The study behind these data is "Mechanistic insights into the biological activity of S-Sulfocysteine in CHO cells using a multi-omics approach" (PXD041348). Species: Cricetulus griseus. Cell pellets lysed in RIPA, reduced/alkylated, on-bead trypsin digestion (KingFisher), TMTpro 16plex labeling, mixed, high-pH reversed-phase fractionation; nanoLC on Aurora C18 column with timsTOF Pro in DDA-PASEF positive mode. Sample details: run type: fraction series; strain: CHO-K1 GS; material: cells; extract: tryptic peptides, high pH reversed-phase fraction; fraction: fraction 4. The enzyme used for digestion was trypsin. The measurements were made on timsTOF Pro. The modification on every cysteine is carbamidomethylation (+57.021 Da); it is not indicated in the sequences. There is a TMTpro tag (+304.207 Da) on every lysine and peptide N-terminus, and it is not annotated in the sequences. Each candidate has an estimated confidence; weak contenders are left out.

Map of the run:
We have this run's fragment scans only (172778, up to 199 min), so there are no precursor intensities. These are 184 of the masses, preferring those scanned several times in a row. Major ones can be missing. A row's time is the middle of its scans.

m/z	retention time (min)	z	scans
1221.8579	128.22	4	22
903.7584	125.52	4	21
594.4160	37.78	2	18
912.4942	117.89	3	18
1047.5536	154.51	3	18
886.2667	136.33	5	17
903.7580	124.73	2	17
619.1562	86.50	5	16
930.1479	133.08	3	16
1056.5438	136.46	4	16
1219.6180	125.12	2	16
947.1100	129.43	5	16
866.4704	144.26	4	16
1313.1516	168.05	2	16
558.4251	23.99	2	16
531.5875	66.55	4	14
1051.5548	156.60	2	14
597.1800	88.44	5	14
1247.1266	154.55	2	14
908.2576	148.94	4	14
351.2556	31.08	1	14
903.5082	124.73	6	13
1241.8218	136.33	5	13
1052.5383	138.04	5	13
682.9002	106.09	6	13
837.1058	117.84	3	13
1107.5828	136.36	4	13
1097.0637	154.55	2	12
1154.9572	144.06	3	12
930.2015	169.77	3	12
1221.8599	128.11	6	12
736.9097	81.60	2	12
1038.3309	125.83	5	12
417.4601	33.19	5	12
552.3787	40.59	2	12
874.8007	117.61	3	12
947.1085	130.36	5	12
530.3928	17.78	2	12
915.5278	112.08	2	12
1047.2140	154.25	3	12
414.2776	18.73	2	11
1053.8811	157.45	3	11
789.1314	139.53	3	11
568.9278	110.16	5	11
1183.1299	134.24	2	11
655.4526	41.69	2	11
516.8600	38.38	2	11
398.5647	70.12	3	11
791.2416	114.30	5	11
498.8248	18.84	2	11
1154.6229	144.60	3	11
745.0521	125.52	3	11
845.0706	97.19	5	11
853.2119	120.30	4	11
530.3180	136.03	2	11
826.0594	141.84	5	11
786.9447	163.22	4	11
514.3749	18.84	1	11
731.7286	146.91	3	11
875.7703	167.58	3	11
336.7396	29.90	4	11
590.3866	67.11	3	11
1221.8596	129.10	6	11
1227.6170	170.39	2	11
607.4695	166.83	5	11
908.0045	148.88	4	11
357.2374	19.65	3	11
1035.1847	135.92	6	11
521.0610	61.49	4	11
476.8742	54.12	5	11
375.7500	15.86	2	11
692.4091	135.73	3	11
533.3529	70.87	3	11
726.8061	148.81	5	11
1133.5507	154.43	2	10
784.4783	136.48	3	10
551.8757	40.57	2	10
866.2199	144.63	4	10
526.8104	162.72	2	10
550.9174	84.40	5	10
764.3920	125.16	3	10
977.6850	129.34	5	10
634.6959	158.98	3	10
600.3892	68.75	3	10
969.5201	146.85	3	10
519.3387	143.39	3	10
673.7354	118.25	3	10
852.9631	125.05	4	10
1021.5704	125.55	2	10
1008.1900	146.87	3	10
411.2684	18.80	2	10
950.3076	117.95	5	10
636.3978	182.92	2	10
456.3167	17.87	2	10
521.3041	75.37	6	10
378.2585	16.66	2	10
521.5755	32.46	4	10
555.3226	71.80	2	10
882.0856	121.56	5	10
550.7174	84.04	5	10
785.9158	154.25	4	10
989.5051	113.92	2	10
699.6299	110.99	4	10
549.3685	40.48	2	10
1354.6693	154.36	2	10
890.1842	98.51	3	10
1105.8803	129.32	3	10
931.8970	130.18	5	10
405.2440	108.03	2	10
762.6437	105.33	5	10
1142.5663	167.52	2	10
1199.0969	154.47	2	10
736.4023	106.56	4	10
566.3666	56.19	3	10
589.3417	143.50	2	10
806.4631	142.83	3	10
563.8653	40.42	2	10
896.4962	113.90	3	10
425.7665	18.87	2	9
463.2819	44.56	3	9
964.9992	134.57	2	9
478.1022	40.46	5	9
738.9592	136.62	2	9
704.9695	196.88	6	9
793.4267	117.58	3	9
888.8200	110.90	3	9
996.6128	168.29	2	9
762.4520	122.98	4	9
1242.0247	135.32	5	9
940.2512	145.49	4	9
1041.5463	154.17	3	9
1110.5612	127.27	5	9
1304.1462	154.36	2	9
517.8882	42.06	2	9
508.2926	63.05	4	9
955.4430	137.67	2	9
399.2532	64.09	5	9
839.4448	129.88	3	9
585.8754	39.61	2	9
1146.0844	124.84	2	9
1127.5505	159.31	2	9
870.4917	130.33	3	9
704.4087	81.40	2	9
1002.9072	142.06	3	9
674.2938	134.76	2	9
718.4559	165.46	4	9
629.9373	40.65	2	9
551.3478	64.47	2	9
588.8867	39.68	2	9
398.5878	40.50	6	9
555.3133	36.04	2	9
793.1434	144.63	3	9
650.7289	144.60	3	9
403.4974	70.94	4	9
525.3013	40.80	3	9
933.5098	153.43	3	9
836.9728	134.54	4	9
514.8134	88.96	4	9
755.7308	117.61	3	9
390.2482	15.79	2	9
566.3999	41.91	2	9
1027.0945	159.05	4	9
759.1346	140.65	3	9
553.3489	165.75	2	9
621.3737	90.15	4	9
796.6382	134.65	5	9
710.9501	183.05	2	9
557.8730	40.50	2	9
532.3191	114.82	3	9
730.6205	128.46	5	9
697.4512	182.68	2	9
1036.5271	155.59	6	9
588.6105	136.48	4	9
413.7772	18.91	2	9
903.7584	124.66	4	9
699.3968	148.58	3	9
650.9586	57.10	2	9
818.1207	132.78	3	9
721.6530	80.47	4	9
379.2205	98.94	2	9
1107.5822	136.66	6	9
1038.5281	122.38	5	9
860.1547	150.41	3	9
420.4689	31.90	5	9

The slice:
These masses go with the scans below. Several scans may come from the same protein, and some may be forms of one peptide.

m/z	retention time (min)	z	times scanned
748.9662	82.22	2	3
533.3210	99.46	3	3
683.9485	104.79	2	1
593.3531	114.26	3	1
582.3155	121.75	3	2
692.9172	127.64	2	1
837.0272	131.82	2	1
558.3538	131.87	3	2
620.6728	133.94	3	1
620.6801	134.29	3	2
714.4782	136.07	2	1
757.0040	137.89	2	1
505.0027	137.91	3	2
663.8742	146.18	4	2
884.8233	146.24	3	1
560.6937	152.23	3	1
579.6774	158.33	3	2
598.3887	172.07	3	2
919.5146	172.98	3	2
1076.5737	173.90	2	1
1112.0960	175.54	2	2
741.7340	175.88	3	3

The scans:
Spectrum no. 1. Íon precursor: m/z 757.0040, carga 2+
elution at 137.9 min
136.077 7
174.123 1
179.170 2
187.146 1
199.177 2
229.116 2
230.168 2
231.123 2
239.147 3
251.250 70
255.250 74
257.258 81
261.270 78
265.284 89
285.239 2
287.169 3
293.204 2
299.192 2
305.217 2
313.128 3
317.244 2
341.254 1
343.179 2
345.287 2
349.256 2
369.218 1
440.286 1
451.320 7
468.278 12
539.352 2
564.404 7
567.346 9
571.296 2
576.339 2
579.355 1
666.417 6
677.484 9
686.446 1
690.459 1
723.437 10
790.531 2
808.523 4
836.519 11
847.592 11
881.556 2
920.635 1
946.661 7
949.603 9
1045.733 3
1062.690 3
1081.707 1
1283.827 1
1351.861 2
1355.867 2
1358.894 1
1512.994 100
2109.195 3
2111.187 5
Leading candidate: YVVGLIIK - firm
What each peak is: 1512.994: prec, 468.278: b1, 836.519: b5, 847.592: y5, 723.437: b4, 567.346: b2, 677.484: y3, 949.603: b6, 136.077: Y immonium, 564.404: y2, 946.661: y6, 451.320: y1, 666.417: b3, 808.523: a5, 1062.690: b7, 1045.733: y7, 305.217: intact tag, 539.352: a2, 440.286: a1

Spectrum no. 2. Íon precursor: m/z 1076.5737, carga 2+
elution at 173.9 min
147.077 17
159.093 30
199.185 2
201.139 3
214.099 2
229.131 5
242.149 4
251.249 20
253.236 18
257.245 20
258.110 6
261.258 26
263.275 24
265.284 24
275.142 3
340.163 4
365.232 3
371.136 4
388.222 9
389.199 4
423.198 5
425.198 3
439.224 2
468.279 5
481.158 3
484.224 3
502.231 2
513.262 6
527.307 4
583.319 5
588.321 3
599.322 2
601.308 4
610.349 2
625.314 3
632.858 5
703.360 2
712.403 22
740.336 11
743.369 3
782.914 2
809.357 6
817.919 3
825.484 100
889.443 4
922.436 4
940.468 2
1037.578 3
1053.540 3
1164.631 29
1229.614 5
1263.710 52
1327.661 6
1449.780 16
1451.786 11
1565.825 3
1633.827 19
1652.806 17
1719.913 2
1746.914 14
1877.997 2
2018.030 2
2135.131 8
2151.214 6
Leading candidate: YMLLPNQVWDSIIQQ - firm
What each peak is: 825.484: b4, 1263.710: b8, 159.093: W immonium, 1164.631: b7, 712.403: b3, 1633.827: b11-H2O, 147.077: y1, 1449.780: b9, 1746.914: b12-H2O, 740.336: internal PNQVWD, 388.222: y3, 1327.661: y11, 258.110: y2-NH3, 468.279: b1, 889.443: y7, 242.149: internal IQ, 340.163: internal PNQ, 625.314: internal PNQVW, 502.231: internal WDSI, 703.360: y6, 599.322: b2, 1877.997: b13

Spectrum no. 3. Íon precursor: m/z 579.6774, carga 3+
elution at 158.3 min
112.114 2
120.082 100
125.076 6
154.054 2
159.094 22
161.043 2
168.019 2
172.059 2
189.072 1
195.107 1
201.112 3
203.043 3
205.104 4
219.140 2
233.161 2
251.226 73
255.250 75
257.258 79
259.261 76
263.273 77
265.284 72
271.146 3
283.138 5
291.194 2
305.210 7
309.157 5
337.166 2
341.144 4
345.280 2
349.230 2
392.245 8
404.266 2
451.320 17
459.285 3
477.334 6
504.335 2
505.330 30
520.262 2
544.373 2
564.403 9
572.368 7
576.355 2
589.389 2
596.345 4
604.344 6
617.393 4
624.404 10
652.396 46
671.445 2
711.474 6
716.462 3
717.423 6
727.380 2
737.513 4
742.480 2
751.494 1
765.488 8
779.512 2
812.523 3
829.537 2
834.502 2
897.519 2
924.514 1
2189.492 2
Leading candidate: SLFLCTFLK - firm
What each peak is: 120.082: F immonium, 652.396: b3, 505.330: b2, 451.320: y1, 624.404: a3, 564.403: y2, 765.488: b4, 392.245: b1, 711.474: y3, 477.334: a2, 812.523: y4

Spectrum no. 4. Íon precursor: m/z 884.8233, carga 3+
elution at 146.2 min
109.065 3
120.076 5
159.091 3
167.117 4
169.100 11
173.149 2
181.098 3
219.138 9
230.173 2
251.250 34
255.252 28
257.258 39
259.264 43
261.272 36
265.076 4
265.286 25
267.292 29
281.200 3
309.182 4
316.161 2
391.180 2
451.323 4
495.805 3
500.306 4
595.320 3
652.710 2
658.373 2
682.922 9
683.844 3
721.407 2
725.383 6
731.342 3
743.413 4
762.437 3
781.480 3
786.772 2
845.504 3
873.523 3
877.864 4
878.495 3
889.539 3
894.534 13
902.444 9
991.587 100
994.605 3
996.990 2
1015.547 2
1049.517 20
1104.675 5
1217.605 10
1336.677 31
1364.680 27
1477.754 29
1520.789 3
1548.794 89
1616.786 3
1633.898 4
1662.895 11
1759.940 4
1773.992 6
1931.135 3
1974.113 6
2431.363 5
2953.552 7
Leading candidate: VNSHCFPAFLAIPPAQFK - firm
What each peak is: 991.587: y6, 1548.794: b11, 1336.677: a9, 1477.754: b10, 1364.680: b9, 1049.517: b6, 894.534: y5, 1217.605: b8, 902.444: b5, 725.383: b4-NH3, 1104.675: y7, 451.323: y1

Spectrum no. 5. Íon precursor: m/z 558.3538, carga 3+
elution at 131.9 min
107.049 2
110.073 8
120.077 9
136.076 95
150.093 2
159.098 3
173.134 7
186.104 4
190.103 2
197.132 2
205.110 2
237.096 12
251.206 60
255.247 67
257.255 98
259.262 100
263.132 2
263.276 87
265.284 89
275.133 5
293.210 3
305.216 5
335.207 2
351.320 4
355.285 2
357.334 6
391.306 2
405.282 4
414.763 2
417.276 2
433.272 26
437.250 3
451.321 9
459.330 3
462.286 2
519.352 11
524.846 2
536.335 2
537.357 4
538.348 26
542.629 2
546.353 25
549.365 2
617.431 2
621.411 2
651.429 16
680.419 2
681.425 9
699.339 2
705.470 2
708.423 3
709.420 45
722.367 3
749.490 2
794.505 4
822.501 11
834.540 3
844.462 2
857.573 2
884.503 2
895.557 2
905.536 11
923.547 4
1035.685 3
Leading candidate: QLYLTVLSK - firm
What each peak is: 136.076: Y immonium, 709.420: b3, 433.272: b1, 538.348: y2, 546.353: b2, 651.429: y3, 822.501: b4, 905.536: b5-H2O, 451.321: y1, 681.425: a3, 794.505: a4, 923.547: b5, 405.282: a1, 895.557: a5, 417.276: y5-H2O++

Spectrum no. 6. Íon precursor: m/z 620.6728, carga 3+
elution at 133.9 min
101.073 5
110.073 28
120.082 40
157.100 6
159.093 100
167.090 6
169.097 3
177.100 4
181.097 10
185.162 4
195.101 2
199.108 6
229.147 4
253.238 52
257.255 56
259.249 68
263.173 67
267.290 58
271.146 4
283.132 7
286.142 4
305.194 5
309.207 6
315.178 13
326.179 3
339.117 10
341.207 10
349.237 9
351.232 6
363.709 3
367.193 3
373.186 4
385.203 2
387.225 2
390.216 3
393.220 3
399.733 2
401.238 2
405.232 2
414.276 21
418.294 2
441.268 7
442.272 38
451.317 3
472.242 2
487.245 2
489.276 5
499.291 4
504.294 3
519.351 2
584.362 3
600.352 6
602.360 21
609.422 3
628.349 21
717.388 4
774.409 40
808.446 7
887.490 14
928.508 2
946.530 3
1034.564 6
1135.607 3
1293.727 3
Leading candidate: HWPTFIGDIVGASR - firm
What each peak is: 159.093: W immonium, 120.082: F immonium, 774.409: y8, 442.272: b1, 110.073: H immonium, 414.276: a1, 628.349: b2, 602.360: y6, 887.490: y9, 315.178: y3-H2O, 181.097: internal PT-H2O, 808.446: b4-H2O, 199.108: internal PT, 1034.564: y10, 600.352: a2, 489.276: y5, 717.388: y7, 373.186: y4-NH3, 1135.607: y11

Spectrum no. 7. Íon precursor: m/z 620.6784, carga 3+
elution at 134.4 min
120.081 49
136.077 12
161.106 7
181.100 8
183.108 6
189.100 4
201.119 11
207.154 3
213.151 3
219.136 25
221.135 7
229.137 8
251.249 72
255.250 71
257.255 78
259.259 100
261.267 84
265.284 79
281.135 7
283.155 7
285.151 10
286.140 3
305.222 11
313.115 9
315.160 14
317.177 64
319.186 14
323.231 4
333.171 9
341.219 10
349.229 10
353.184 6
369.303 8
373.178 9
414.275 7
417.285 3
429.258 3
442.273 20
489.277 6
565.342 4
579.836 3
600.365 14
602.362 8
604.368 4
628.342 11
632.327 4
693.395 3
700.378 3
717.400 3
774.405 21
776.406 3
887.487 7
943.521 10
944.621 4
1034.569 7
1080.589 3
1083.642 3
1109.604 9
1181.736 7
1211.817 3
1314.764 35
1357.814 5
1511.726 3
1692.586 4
The same precursor as scan 6 and at about the same time. The peaks in common include scan 6's b1, b2, y5, y6, y7, y8, y9 and y10.
Leading candidate: HWPTFIGDIVGASR - firm
What each peak is: 120.081: F immonium, 774.405: y8, 442.273: b1, 600.365: a2, 628.342: b2, 373.178: y4-NH3, 602.362: y6, 887.487: y9, 1034.569: y10, 414.275: a1, 489.277: y5, 717.400: y7

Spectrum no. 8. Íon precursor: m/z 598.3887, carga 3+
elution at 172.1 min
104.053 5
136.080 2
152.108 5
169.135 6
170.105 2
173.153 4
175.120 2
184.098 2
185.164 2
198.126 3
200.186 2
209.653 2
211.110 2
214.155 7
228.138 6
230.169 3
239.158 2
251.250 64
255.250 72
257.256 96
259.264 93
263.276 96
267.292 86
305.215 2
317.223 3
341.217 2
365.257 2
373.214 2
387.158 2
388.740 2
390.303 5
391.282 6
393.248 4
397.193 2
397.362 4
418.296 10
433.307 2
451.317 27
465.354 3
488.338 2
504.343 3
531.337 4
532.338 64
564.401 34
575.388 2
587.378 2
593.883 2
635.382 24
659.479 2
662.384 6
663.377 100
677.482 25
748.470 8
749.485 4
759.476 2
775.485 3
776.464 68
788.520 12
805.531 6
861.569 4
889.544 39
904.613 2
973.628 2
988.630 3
Leading candidate: LNMILVQILK - firm
What each peak is: 663.377: b3, 776.464: b4, 532.338: b2, 889.544: b5, 564.401: y2, 451.317: y1, 677.482: y3, 635.382: a3, 788.520: y4-NH3, 418.296: b1, 748.470: a4, 390.303: a1, 104.053: M immonium, 504.343: a2, 904.613: y5, 305.215: intact tag, 341.217: internal LVQ, 433.307: y1-H2O

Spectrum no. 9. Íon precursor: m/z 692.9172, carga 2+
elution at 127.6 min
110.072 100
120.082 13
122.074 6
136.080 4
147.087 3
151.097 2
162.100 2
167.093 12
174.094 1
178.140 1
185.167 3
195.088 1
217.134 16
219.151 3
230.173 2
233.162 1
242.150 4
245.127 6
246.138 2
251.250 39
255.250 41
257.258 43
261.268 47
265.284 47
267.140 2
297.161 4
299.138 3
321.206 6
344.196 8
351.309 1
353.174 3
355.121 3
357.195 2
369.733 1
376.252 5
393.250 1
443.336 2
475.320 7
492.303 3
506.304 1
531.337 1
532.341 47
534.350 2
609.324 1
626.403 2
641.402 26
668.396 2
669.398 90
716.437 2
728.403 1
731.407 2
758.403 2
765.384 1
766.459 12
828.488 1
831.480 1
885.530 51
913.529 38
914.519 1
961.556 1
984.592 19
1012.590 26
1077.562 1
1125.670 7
Leading candidate: AVGHPFVIQL - firm
What each peak is: 110.072: H immonium, 669.398: b4, 885.530: a6, 532.341: b3, 913.529: b6, 641.402: a4, 1012.590: b7, 984.592: a7, 217.134: internal PF-CO, 120.082: F immonium, 167.093: internal GH-CO, 766.459: b5, 344.196: internal PFV, 1125.670: b8, 475.320: b2, 245.127: internal PF, 376.252: b1, 242.150: y2-H2O, 716.437: y6, 195.088: internal GH

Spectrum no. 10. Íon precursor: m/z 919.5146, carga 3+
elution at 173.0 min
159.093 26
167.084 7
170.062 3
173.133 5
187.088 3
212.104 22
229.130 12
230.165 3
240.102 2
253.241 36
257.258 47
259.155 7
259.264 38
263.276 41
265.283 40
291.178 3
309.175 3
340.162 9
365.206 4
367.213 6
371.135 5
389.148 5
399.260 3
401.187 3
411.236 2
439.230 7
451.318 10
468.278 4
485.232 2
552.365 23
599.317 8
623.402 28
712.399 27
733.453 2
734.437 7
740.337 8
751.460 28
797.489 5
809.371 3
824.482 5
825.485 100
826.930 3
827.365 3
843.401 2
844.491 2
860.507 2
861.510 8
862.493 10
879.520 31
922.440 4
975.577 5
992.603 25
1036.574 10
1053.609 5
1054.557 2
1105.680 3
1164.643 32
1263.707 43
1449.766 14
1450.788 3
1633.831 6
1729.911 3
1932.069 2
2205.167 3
Against scan 2, this peptide measures about 604.39 Da heavier. Shared peaks include that scan's b1, b2, b3, b4, b7 and b8. Moved by the same mass: scan 2's y1 to 751.460 (y4 here), y3 to 992.603 (y6 here).
Leading candidate: YMLLPNQVWDSIIQQATK - firm
What each peak is: 825.485: b4, 1263.707: b8, 1164.643: b7, 879.520: y5, 623.402: y3, 751.460: y4, 712.399: b3, 159.093: W immonium, 992.603: y6, 552.365: y2, 212.104: internal PN, 1036.574: b6, 451.318: y1, 862.493: y5-NH3, 340.162: internal PNQ, 599.317: b2, 740.337: internal PNQVWD, 861.510: y5-H2O, 439.230: internal PNQV, 734.437: y4-NH3, 1633.831: b11-H2O, 797.489: a4, 975.577: y6-NH3, 468.278: b1, 2205.167: b16, 1105.680: y7, 733.453: y4-H2O

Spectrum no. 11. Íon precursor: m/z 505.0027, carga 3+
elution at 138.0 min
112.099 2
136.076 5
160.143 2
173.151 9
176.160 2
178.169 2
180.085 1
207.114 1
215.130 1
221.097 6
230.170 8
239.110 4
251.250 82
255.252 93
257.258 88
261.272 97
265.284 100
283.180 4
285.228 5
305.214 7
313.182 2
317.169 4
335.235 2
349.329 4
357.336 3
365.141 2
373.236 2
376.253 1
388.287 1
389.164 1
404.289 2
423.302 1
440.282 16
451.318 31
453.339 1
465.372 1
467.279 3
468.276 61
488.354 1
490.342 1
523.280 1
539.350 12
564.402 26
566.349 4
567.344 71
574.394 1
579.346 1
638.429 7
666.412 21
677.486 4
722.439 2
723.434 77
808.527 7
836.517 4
Same neutral mass as scan 1, at another charge and at about the same time. Recurring here: scan 1's b1, b2, b3, b4, b5, y1, y2 and y3.
Leading candidate: YVVGLIIK - firm
What each peak is: 723.434: b4, 567.344: b2, 468.276: b1, 451.318: y1, 564.402: y2, 666.412: b3, 440.282: a1, 539.350: a2, 808.527: a5, 305.214: intact tag, 136.076: Y immonium, 677.486: y3, 836.517: b5

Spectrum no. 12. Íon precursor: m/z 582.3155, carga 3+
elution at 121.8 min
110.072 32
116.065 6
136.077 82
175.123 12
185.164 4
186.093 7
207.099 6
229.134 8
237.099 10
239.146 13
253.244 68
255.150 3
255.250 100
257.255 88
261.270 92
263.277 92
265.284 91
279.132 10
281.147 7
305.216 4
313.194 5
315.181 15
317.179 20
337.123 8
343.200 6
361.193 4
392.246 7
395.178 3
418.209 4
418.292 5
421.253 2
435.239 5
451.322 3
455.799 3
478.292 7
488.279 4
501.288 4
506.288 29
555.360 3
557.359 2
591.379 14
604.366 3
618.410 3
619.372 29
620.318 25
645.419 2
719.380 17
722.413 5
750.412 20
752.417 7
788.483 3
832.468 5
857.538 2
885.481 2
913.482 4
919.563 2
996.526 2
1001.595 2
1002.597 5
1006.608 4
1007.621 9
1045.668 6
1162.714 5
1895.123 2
Leading candidate: SNIMYIVGQYPR - firm
What each peak is: 136.077: Y immonium, 506.288: b2, 619.372: b3, 620.318: y5, 750.412: b4, 719.380: y6, 591.379: a3, 478.292: a2, 392.246: b1, 722.413: a4, 832.468: y7, 435.239: y3, 488.279: b2-H2O, 913.482: b5, 418.209: y3-NH3, 305.216: intact tag, 885.481: a5

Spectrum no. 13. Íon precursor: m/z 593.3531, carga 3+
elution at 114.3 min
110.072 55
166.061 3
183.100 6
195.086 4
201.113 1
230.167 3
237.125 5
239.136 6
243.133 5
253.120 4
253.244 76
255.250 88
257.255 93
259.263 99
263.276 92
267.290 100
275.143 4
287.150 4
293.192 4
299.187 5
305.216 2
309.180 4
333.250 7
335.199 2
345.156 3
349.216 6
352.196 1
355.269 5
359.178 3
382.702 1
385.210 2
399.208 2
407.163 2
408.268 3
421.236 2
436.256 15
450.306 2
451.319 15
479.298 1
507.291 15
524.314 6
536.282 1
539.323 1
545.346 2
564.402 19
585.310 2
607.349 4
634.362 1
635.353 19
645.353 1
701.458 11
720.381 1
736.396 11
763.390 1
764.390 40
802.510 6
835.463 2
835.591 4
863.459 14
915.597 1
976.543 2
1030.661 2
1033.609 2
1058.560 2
Leading candidate: MAQEVLTHLK - firm
What each peak is: 110.072: H immonium, 764.390: b4, 635.353: b3, 564.402: y2, 451.319: y1, 436.256: b1, 507.291: b2, 863.459: b5, 701.458: y3, 736.396: a4, 802.510: y4, 607.349: a3, 976.543: b6, 305.216: intact tag, 835.463: a5, 352.196: internal LTH, 479.298: a2, 915.597: y5

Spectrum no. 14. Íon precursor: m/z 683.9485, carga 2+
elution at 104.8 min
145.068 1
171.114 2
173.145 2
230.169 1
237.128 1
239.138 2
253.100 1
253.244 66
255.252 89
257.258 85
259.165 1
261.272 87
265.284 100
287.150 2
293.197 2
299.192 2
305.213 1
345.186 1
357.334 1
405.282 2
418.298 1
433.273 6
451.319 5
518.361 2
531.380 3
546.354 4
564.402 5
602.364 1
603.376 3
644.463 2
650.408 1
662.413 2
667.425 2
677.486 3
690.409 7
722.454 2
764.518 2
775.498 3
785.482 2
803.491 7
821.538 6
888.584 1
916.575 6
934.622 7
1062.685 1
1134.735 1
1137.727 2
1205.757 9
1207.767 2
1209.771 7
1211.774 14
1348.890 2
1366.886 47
Leading candidate: QLGSILK - fair or QLGSLLK - speculative
I/L variants: identical fragment masses.
What each peak is for the leading candidate: 1366.886: prec, 803.491: b5, 690.409: b4, 934.622: y6, 821.538: y5, 433.273: b1, 916.575: b6, 564.402: y2, 451.319: y1, 546.354: b2, 775.498: a5, 677.486: y3, 603.376: b3, 662.413: a4, 764.518: y4, 785.482: b5-H2O, 518.361: a2, 305.213: intact tag, 888.584: a6

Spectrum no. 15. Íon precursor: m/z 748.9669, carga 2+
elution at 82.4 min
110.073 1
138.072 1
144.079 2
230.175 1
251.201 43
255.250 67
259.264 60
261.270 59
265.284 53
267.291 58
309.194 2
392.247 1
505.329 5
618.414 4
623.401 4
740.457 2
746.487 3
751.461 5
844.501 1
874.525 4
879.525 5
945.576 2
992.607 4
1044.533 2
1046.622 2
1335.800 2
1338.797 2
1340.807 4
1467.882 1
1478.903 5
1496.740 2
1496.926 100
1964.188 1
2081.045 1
Relative to scan 10, this peptide measures about 1259.60 Da lighter. Recurring here: scan 10's y3, y4, y5 and y6. Moved by the same mass: that scan's b16 to 945.576 (b6 here).
Leading candidate: SIIQQATK - good
What each peak is: 1496.926: prec, 751.461: y4, 505.329: b2, 879.525: y5, 618.414: b3, 623.401: y3, 874.525: b5, 992.607: y6, 746.487: b4, 945.576: b6, 740.457: prec-NH3++, 1046.622: b7, 392.247: b1

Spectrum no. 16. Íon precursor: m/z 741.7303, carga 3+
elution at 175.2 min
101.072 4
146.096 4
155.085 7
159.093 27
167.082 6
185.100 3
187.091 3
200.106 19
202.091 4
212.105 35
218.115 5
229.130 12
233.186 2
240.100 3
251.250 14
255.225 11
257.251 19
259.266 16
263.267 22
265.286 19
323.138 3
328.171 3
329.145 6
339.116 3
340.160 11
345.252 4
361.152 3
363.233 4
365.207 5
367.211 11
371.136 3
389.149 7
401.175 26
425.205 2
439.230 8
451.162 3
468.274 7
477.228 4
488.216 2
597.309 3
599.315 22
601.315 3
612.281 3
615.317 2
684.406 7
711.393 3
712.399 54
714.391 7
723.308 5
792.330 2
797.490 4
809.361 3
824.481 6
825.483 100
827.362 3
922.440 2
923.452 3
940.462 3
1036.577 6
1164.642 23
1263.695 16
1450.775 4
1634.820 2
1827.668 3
Against scan 2, the neutral mass is about 71.04 Da heavier. Shared peaks include that scan's b1, b2, b3, b4, b7 and b8. Shifted by that mass: that scan's y1 to 218.115 (y2 here).
Leading candidate: YMLLPNQVWDSIIQQA - firm
What each peak is: 825.483: b4, 712.399: b3, 159.093: W immonium, 1164.642: b7, 599.315: b2, 1263.695: b8, 340.160: internal PNQ, 439.230: internal PNQV, 468.274: b1, 684.406: a3, 329.145: y3-NH3, 1036.577: b6, 218.115: y2, 101.072: Q immonium, 797.490: a4, 1634.820: b11-NH3

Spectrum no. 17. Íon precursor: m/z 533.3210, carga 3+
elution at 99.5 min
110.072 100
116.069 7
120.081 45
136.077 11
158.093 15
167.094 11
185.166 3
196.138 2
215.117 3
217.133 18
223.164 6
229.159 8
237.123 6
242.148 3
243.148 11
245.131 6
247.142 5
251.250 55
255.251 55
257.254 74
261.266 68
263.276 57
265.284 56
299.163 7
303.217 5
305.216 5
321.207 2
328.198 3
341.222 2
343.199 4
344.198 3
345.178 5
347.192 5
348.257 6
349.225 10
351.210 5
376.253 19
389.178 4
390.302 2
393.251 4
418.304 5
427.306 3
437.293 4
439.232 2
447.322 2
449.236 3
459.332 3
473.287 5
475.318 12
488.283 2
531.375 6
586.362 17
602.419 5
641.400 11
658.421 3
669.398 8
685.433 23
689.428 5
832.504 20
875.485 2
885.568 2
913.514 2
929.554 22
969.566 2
Compared with scan 9, this peptide measures about 213.12 Da heavier. The peaks in common include that scan's b1, b2, b4 and b6. Moved by the same mass: scan 9's y6 to 929.554 (y8 here).
Leading candidate: AVGHPFVIQLGR - firm
What each peak is: 110.072: H immonium, 120.081: F immonium, 685.433: y6, 929.554: y8, 832.504: y7, 376.253: b1, 586.362: y5, 158.093: y1-NH3, 475.318: b2, 641.400: a4, 669.398: b4, 348.257: a1, 305.216: intact tag, 473.287: y4, 344.198: internal PFV, 328.198: y3-NH3, 215.117: y2-NH3, 913.514: b6, 447.322: a2, 488.283: internal FVIQ

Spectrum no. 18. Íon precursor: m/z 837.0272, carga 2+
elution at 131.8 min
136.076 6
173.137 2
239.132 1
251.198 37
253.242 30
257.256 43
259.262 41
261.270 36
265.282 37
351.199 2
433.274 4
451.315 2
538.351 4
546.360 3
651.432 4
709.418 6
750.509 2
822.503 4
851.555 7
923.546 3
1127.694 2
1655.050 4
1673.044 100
The same neutral mass as scan 5, at another charge and at about the same time. The peaks in common include scan 5's b1, b2, b3, b4, b5, y1, y2 and y3.
Leading candidate: QLYLTVLSK - good
What each peak is: 1673.044: prec, 851.555: y5, 709.418: b3, 136.076: Y immonium, 651.432: y3, 538.351: y2, 433.274: b1, 822.503: b4, 546.360: b2, 923.546: b5, 451.315: y1, 750.509: y4, 1127.694: y7

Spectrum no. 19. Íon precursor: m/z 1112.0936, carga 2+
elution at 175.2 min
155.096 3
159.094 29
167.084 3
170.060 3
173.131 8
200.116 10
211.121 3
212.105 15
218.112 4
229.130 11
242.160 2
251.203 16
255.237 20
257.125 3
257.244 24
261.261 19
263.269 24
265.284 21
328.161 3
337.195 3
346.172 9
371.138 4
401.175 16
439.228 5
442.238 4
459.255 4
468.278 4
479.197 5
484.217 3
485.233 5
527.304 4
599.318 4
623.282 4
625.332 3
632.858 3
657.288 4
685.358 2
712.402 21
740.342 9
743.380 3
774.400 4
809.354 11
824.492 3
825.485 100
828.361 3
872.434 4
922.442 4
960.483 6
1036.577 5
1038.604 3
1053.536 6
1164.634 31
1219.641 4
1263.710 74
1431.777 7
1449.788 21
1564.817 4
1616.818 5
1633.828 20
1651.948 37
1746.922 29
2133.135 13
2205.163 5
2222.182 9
The same neutral mass as scan 16, at another charge and at about the same time. The peaks in common include scan 16's b1, b2, b3, b4, b6, b7, b8 and y2.
Leading candidate: YMLLPNQVWDSIIQQA - firm
What each peak is: 825.485: b4, 1263.710: b8, 1164.634: b7, 159.094: W immonium, 1746.922: b12-H2O, 1449.788: b9, 712.402: b3, 1633.828: b11-H2O, 212.105: internal PN, 229.130: internal QQ-CO, 346.172: y3, 1431.777: b9-H2O, 960.483: y8, 439.228: internal PNQV, 1036.577: b6, 218.112: y2, 599.318: b2, 459.255: y4, 468.278: b1, 774.400: y7, 1564.817: b10, 257.125: internal QQ, 328.161: y3-H2O

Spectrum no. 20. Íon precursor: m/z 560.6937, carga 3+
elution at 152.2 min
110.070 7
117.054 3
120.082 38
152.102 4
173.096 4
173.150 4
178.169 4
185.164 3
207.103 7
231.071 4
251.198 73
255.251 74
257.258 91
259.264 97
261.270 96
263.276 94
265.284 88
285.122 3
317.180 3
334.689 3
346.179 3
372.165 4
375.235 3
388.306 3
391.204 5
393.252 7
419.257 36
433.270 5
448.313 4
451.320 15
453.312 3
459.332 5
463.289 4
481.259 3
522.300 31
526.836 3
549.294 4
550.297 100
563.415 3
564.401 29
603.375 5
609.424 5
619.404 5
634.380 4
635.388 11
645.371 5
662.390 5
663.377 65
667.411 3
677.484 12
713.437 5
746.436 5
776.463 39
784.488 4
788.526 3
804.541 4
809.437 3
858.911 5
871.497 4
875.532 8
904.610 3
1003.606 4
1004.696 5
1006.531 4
Relative to scan 8, this peptide measures about 113.08 Da lighter. Recurring here: that scan's y1, y2, y3 and y5. Shifted by that mass: scan 8's b2 to 419.257 (b1 here), b3 to 550.297 (b2 here), b4 to 663.377 (b3 here), b5 to 776.463 (b4 here).
Leading candidate: NMILVQILK - firm
What each peak is: 550.297: b2, 663.377: b3, 776.463: b4, 419.257: b1, 522.300: a2, 564.401: y2, 451.320: y1, 677.484: y3, 635.388: a3, 875.532: b5, 645.371: b3-H2O, 788.526: y4-NH3, 904.610: y5

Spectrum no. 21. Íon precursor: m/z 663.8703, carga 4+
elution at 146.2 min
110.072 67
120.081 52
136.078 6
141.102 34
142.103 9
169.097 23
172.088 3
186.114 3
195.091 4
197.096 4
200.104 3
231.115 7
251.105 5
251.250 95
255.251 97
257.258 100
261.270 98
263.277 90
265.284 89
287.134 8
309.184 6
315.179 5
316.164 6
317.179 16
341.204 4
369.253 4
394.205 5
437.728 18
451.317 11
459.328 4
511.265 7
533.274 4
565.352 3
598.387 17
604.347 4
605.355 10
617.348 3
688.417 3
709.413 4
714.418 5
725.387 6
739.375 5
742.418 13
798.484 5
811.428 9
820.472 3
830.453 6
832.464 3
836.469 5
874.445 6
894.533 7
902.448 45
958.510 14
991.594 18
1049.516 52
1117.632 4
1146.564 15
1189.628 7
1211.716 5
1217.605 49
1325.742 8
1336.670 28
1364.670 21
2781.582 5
Same neutral mass as scan 4, at another charge and at about the same time. Recurring here: that scan's b5, b6, b8, b9, y1, y5 and y6.
Leading candidate: VNSHCFPAFLAIPPAQFK - firm
What each peak is: 110.072: H immonium, 120.081: F immonium, 1049.516: b6, 1217.605: b8, 902.448: b5, 1336.670: a9, 1364.670: b9, 991.594: y6, 598.387: y2, 1146.564: b7, 742.418: b4, 451.317: y1, 605.355: b3, 894.533: y5, 874.445: a5, 316.164: internal FPA, 725.387: b4-NH3, 714.418: a4, 394.205: internal PPAQ, 739.375: b10++, 709.413: y3-NH3

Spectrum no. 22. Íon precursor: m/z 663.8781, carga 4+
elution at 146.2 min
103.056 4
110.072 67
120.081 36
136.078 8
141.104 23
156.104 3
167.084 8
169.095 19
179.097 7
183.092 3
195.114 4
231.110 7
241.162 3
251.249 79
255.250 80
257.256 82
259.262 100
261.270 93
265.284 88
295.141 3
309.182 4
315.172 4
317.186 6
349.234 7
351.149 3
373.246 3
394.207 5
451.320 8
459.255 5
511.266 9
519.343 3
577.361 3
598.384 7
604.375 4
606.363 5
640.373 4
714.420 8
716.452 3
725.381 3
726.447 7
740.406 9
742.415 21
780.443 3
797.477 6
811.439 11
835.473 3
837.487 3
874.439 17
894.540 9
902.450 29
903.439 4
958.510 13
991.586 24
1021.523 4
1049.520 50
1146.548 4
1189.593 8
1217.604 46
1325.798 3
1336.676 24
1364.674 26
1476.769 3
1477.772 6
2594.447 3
The same precursor as scan 21 and at about the same time. Recurring here: scan 21's b6, b7, b8, b9, y1, y2, y5 and y6.
Leading candidate: VNSHCFPAFLAIPPAQFK - good
What each peak is: 110.072: H immonium, 1049.520: b6, 1217.604: b8, 120.081: F immonium, 902.450: b5, 1364.674: b9, 1336.676: a9, 991.586: y6, 742.415: b4, 894.540: y5, 714.420: a4, 451.320: y1, 726.447: y3, 598.384: y2, 797.477: y4, 1477.772: b10, 394.207: internal PPAQ, 1146.548: b7, 1021.523: a6, 780.443: y4-NH3, 577.361: a3, 725.381: b4-NH3

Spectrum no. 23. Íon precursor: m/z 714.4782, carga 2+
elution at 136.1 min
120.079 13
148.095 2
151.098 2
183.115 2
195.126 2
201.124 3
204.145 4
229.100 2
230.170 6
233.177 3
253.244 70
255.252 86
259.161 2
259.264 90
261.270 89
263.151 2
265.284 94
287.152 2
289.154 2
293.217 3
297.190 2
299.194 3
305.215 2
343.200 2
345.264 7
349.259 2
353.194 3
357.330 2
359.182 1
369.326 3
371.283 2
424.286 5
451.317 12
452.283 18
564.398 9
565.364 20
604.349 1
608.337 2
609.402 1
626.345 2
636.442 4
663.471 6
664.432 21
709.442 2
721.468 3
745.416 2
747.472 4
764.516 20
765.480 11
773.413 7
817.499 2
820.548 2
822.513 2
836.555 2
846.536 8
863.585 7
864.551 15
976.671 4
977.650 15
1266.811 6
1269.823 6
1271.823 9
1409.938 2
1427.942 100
Leading candidate: FLVTVIK - firm
What each peak is: 1427.942: prec, 664.432: b3, 764.516: y4, 565.364: b2, 452.283: b1, 864.551: b5, 120.079: F immonium, 451.317: y1, 765.480: b4, 564.398: y2, 846.536: b5-H2O, 863.585: y5, 663.471: y3, 424.286: a1, 976.671: y6, 747.472: b4-H2O, 636.442: a3, 305.215: intact tag, 836.555: a5

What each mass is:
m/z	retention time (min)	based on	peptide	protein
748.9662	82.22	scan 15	SIIQQATK	Exportin-1 (A0A061II77)
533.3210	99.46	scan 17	AVGHPFVIQLGR	Exportin-1 (A0A061II77)
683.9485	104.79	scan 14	QLGSILK (I or L uncertain)	Exportin-1 (A0A061II77)
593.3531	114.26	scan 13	MAQEVLTHLK	Exportin-1 (A0A061II77)
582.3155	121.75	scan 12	SNIMYIVGQYPR	Exportin-1 (A0A061II77)
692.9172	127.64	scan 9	AVGHPFVIQL	Exportin-1 (A0A061II77)
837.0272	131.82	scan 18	QLYLTVLSK	Exportin-1 (A0A061II77)
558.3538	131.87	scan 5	QLYLTVLSK	Exportin-1 (A0A061II77)
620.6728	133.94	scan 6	HWPTFIGDIVGASR	Exportin-1 (A0A061II77)
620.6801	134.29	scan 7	HWPTFIGDIVGASR	Exportin-1 (A0A061II77)
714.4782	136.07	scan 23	FLVTVIK	Exportin-1 (A0A061II77)
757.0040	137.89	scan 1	YVVGLIIK	Exportin-1 (A0A061II77)
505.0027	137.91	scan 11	YVVGLIIK	Exportin-1 (A0A061II77)
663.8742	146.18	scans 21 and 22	VNSHCFPAFLAIPPAQFK	Exportin-1 (A0A061II77)
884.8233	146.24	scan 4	VNSHCFPAFLAIPPAQFK	Exportin-1 (A0A061II77)
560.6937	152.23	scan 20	NMILVQILK	Exportin-1 (A0A061II77)
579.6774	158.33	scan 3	SLFLCTFLK	Exportin-1 (A0A061II77)
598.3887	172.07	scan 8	LNMILVQILK	Exportin-1 (A0A061II77)
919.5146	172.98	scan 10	YMLLPNQVWDSIIQQATK	Exportin-1 (A0A061II77)
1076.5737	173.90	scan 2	YMLLPNQVWDSIIQQ	Exportin-1 (A0A061II77)
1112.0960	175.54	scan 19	YMLLPNQVWDSIIQQA	Exportin-1 (A0A061II77)
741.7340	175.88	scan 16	YMLLPNQVWDSIIQQA	Exportin-1 (A0A061II77)

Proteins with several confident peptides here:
- Scans 1, 2, 3, 4, 5, 6, 7, 8, 9, 10, 11, 12, 13, 14, 15, 16, 17, 18, 19, 20, 21, 22 and 23: 17 peptides of Exportin-1 (H671_1g3232, A0A061II77). These scans cover residues 45-54, 105-112, 130-139, 145-158, 336-344, 420-428, 494-500, 520-531, 635-652, 665-671, 679-690 and 833-850 of its 4590 residues.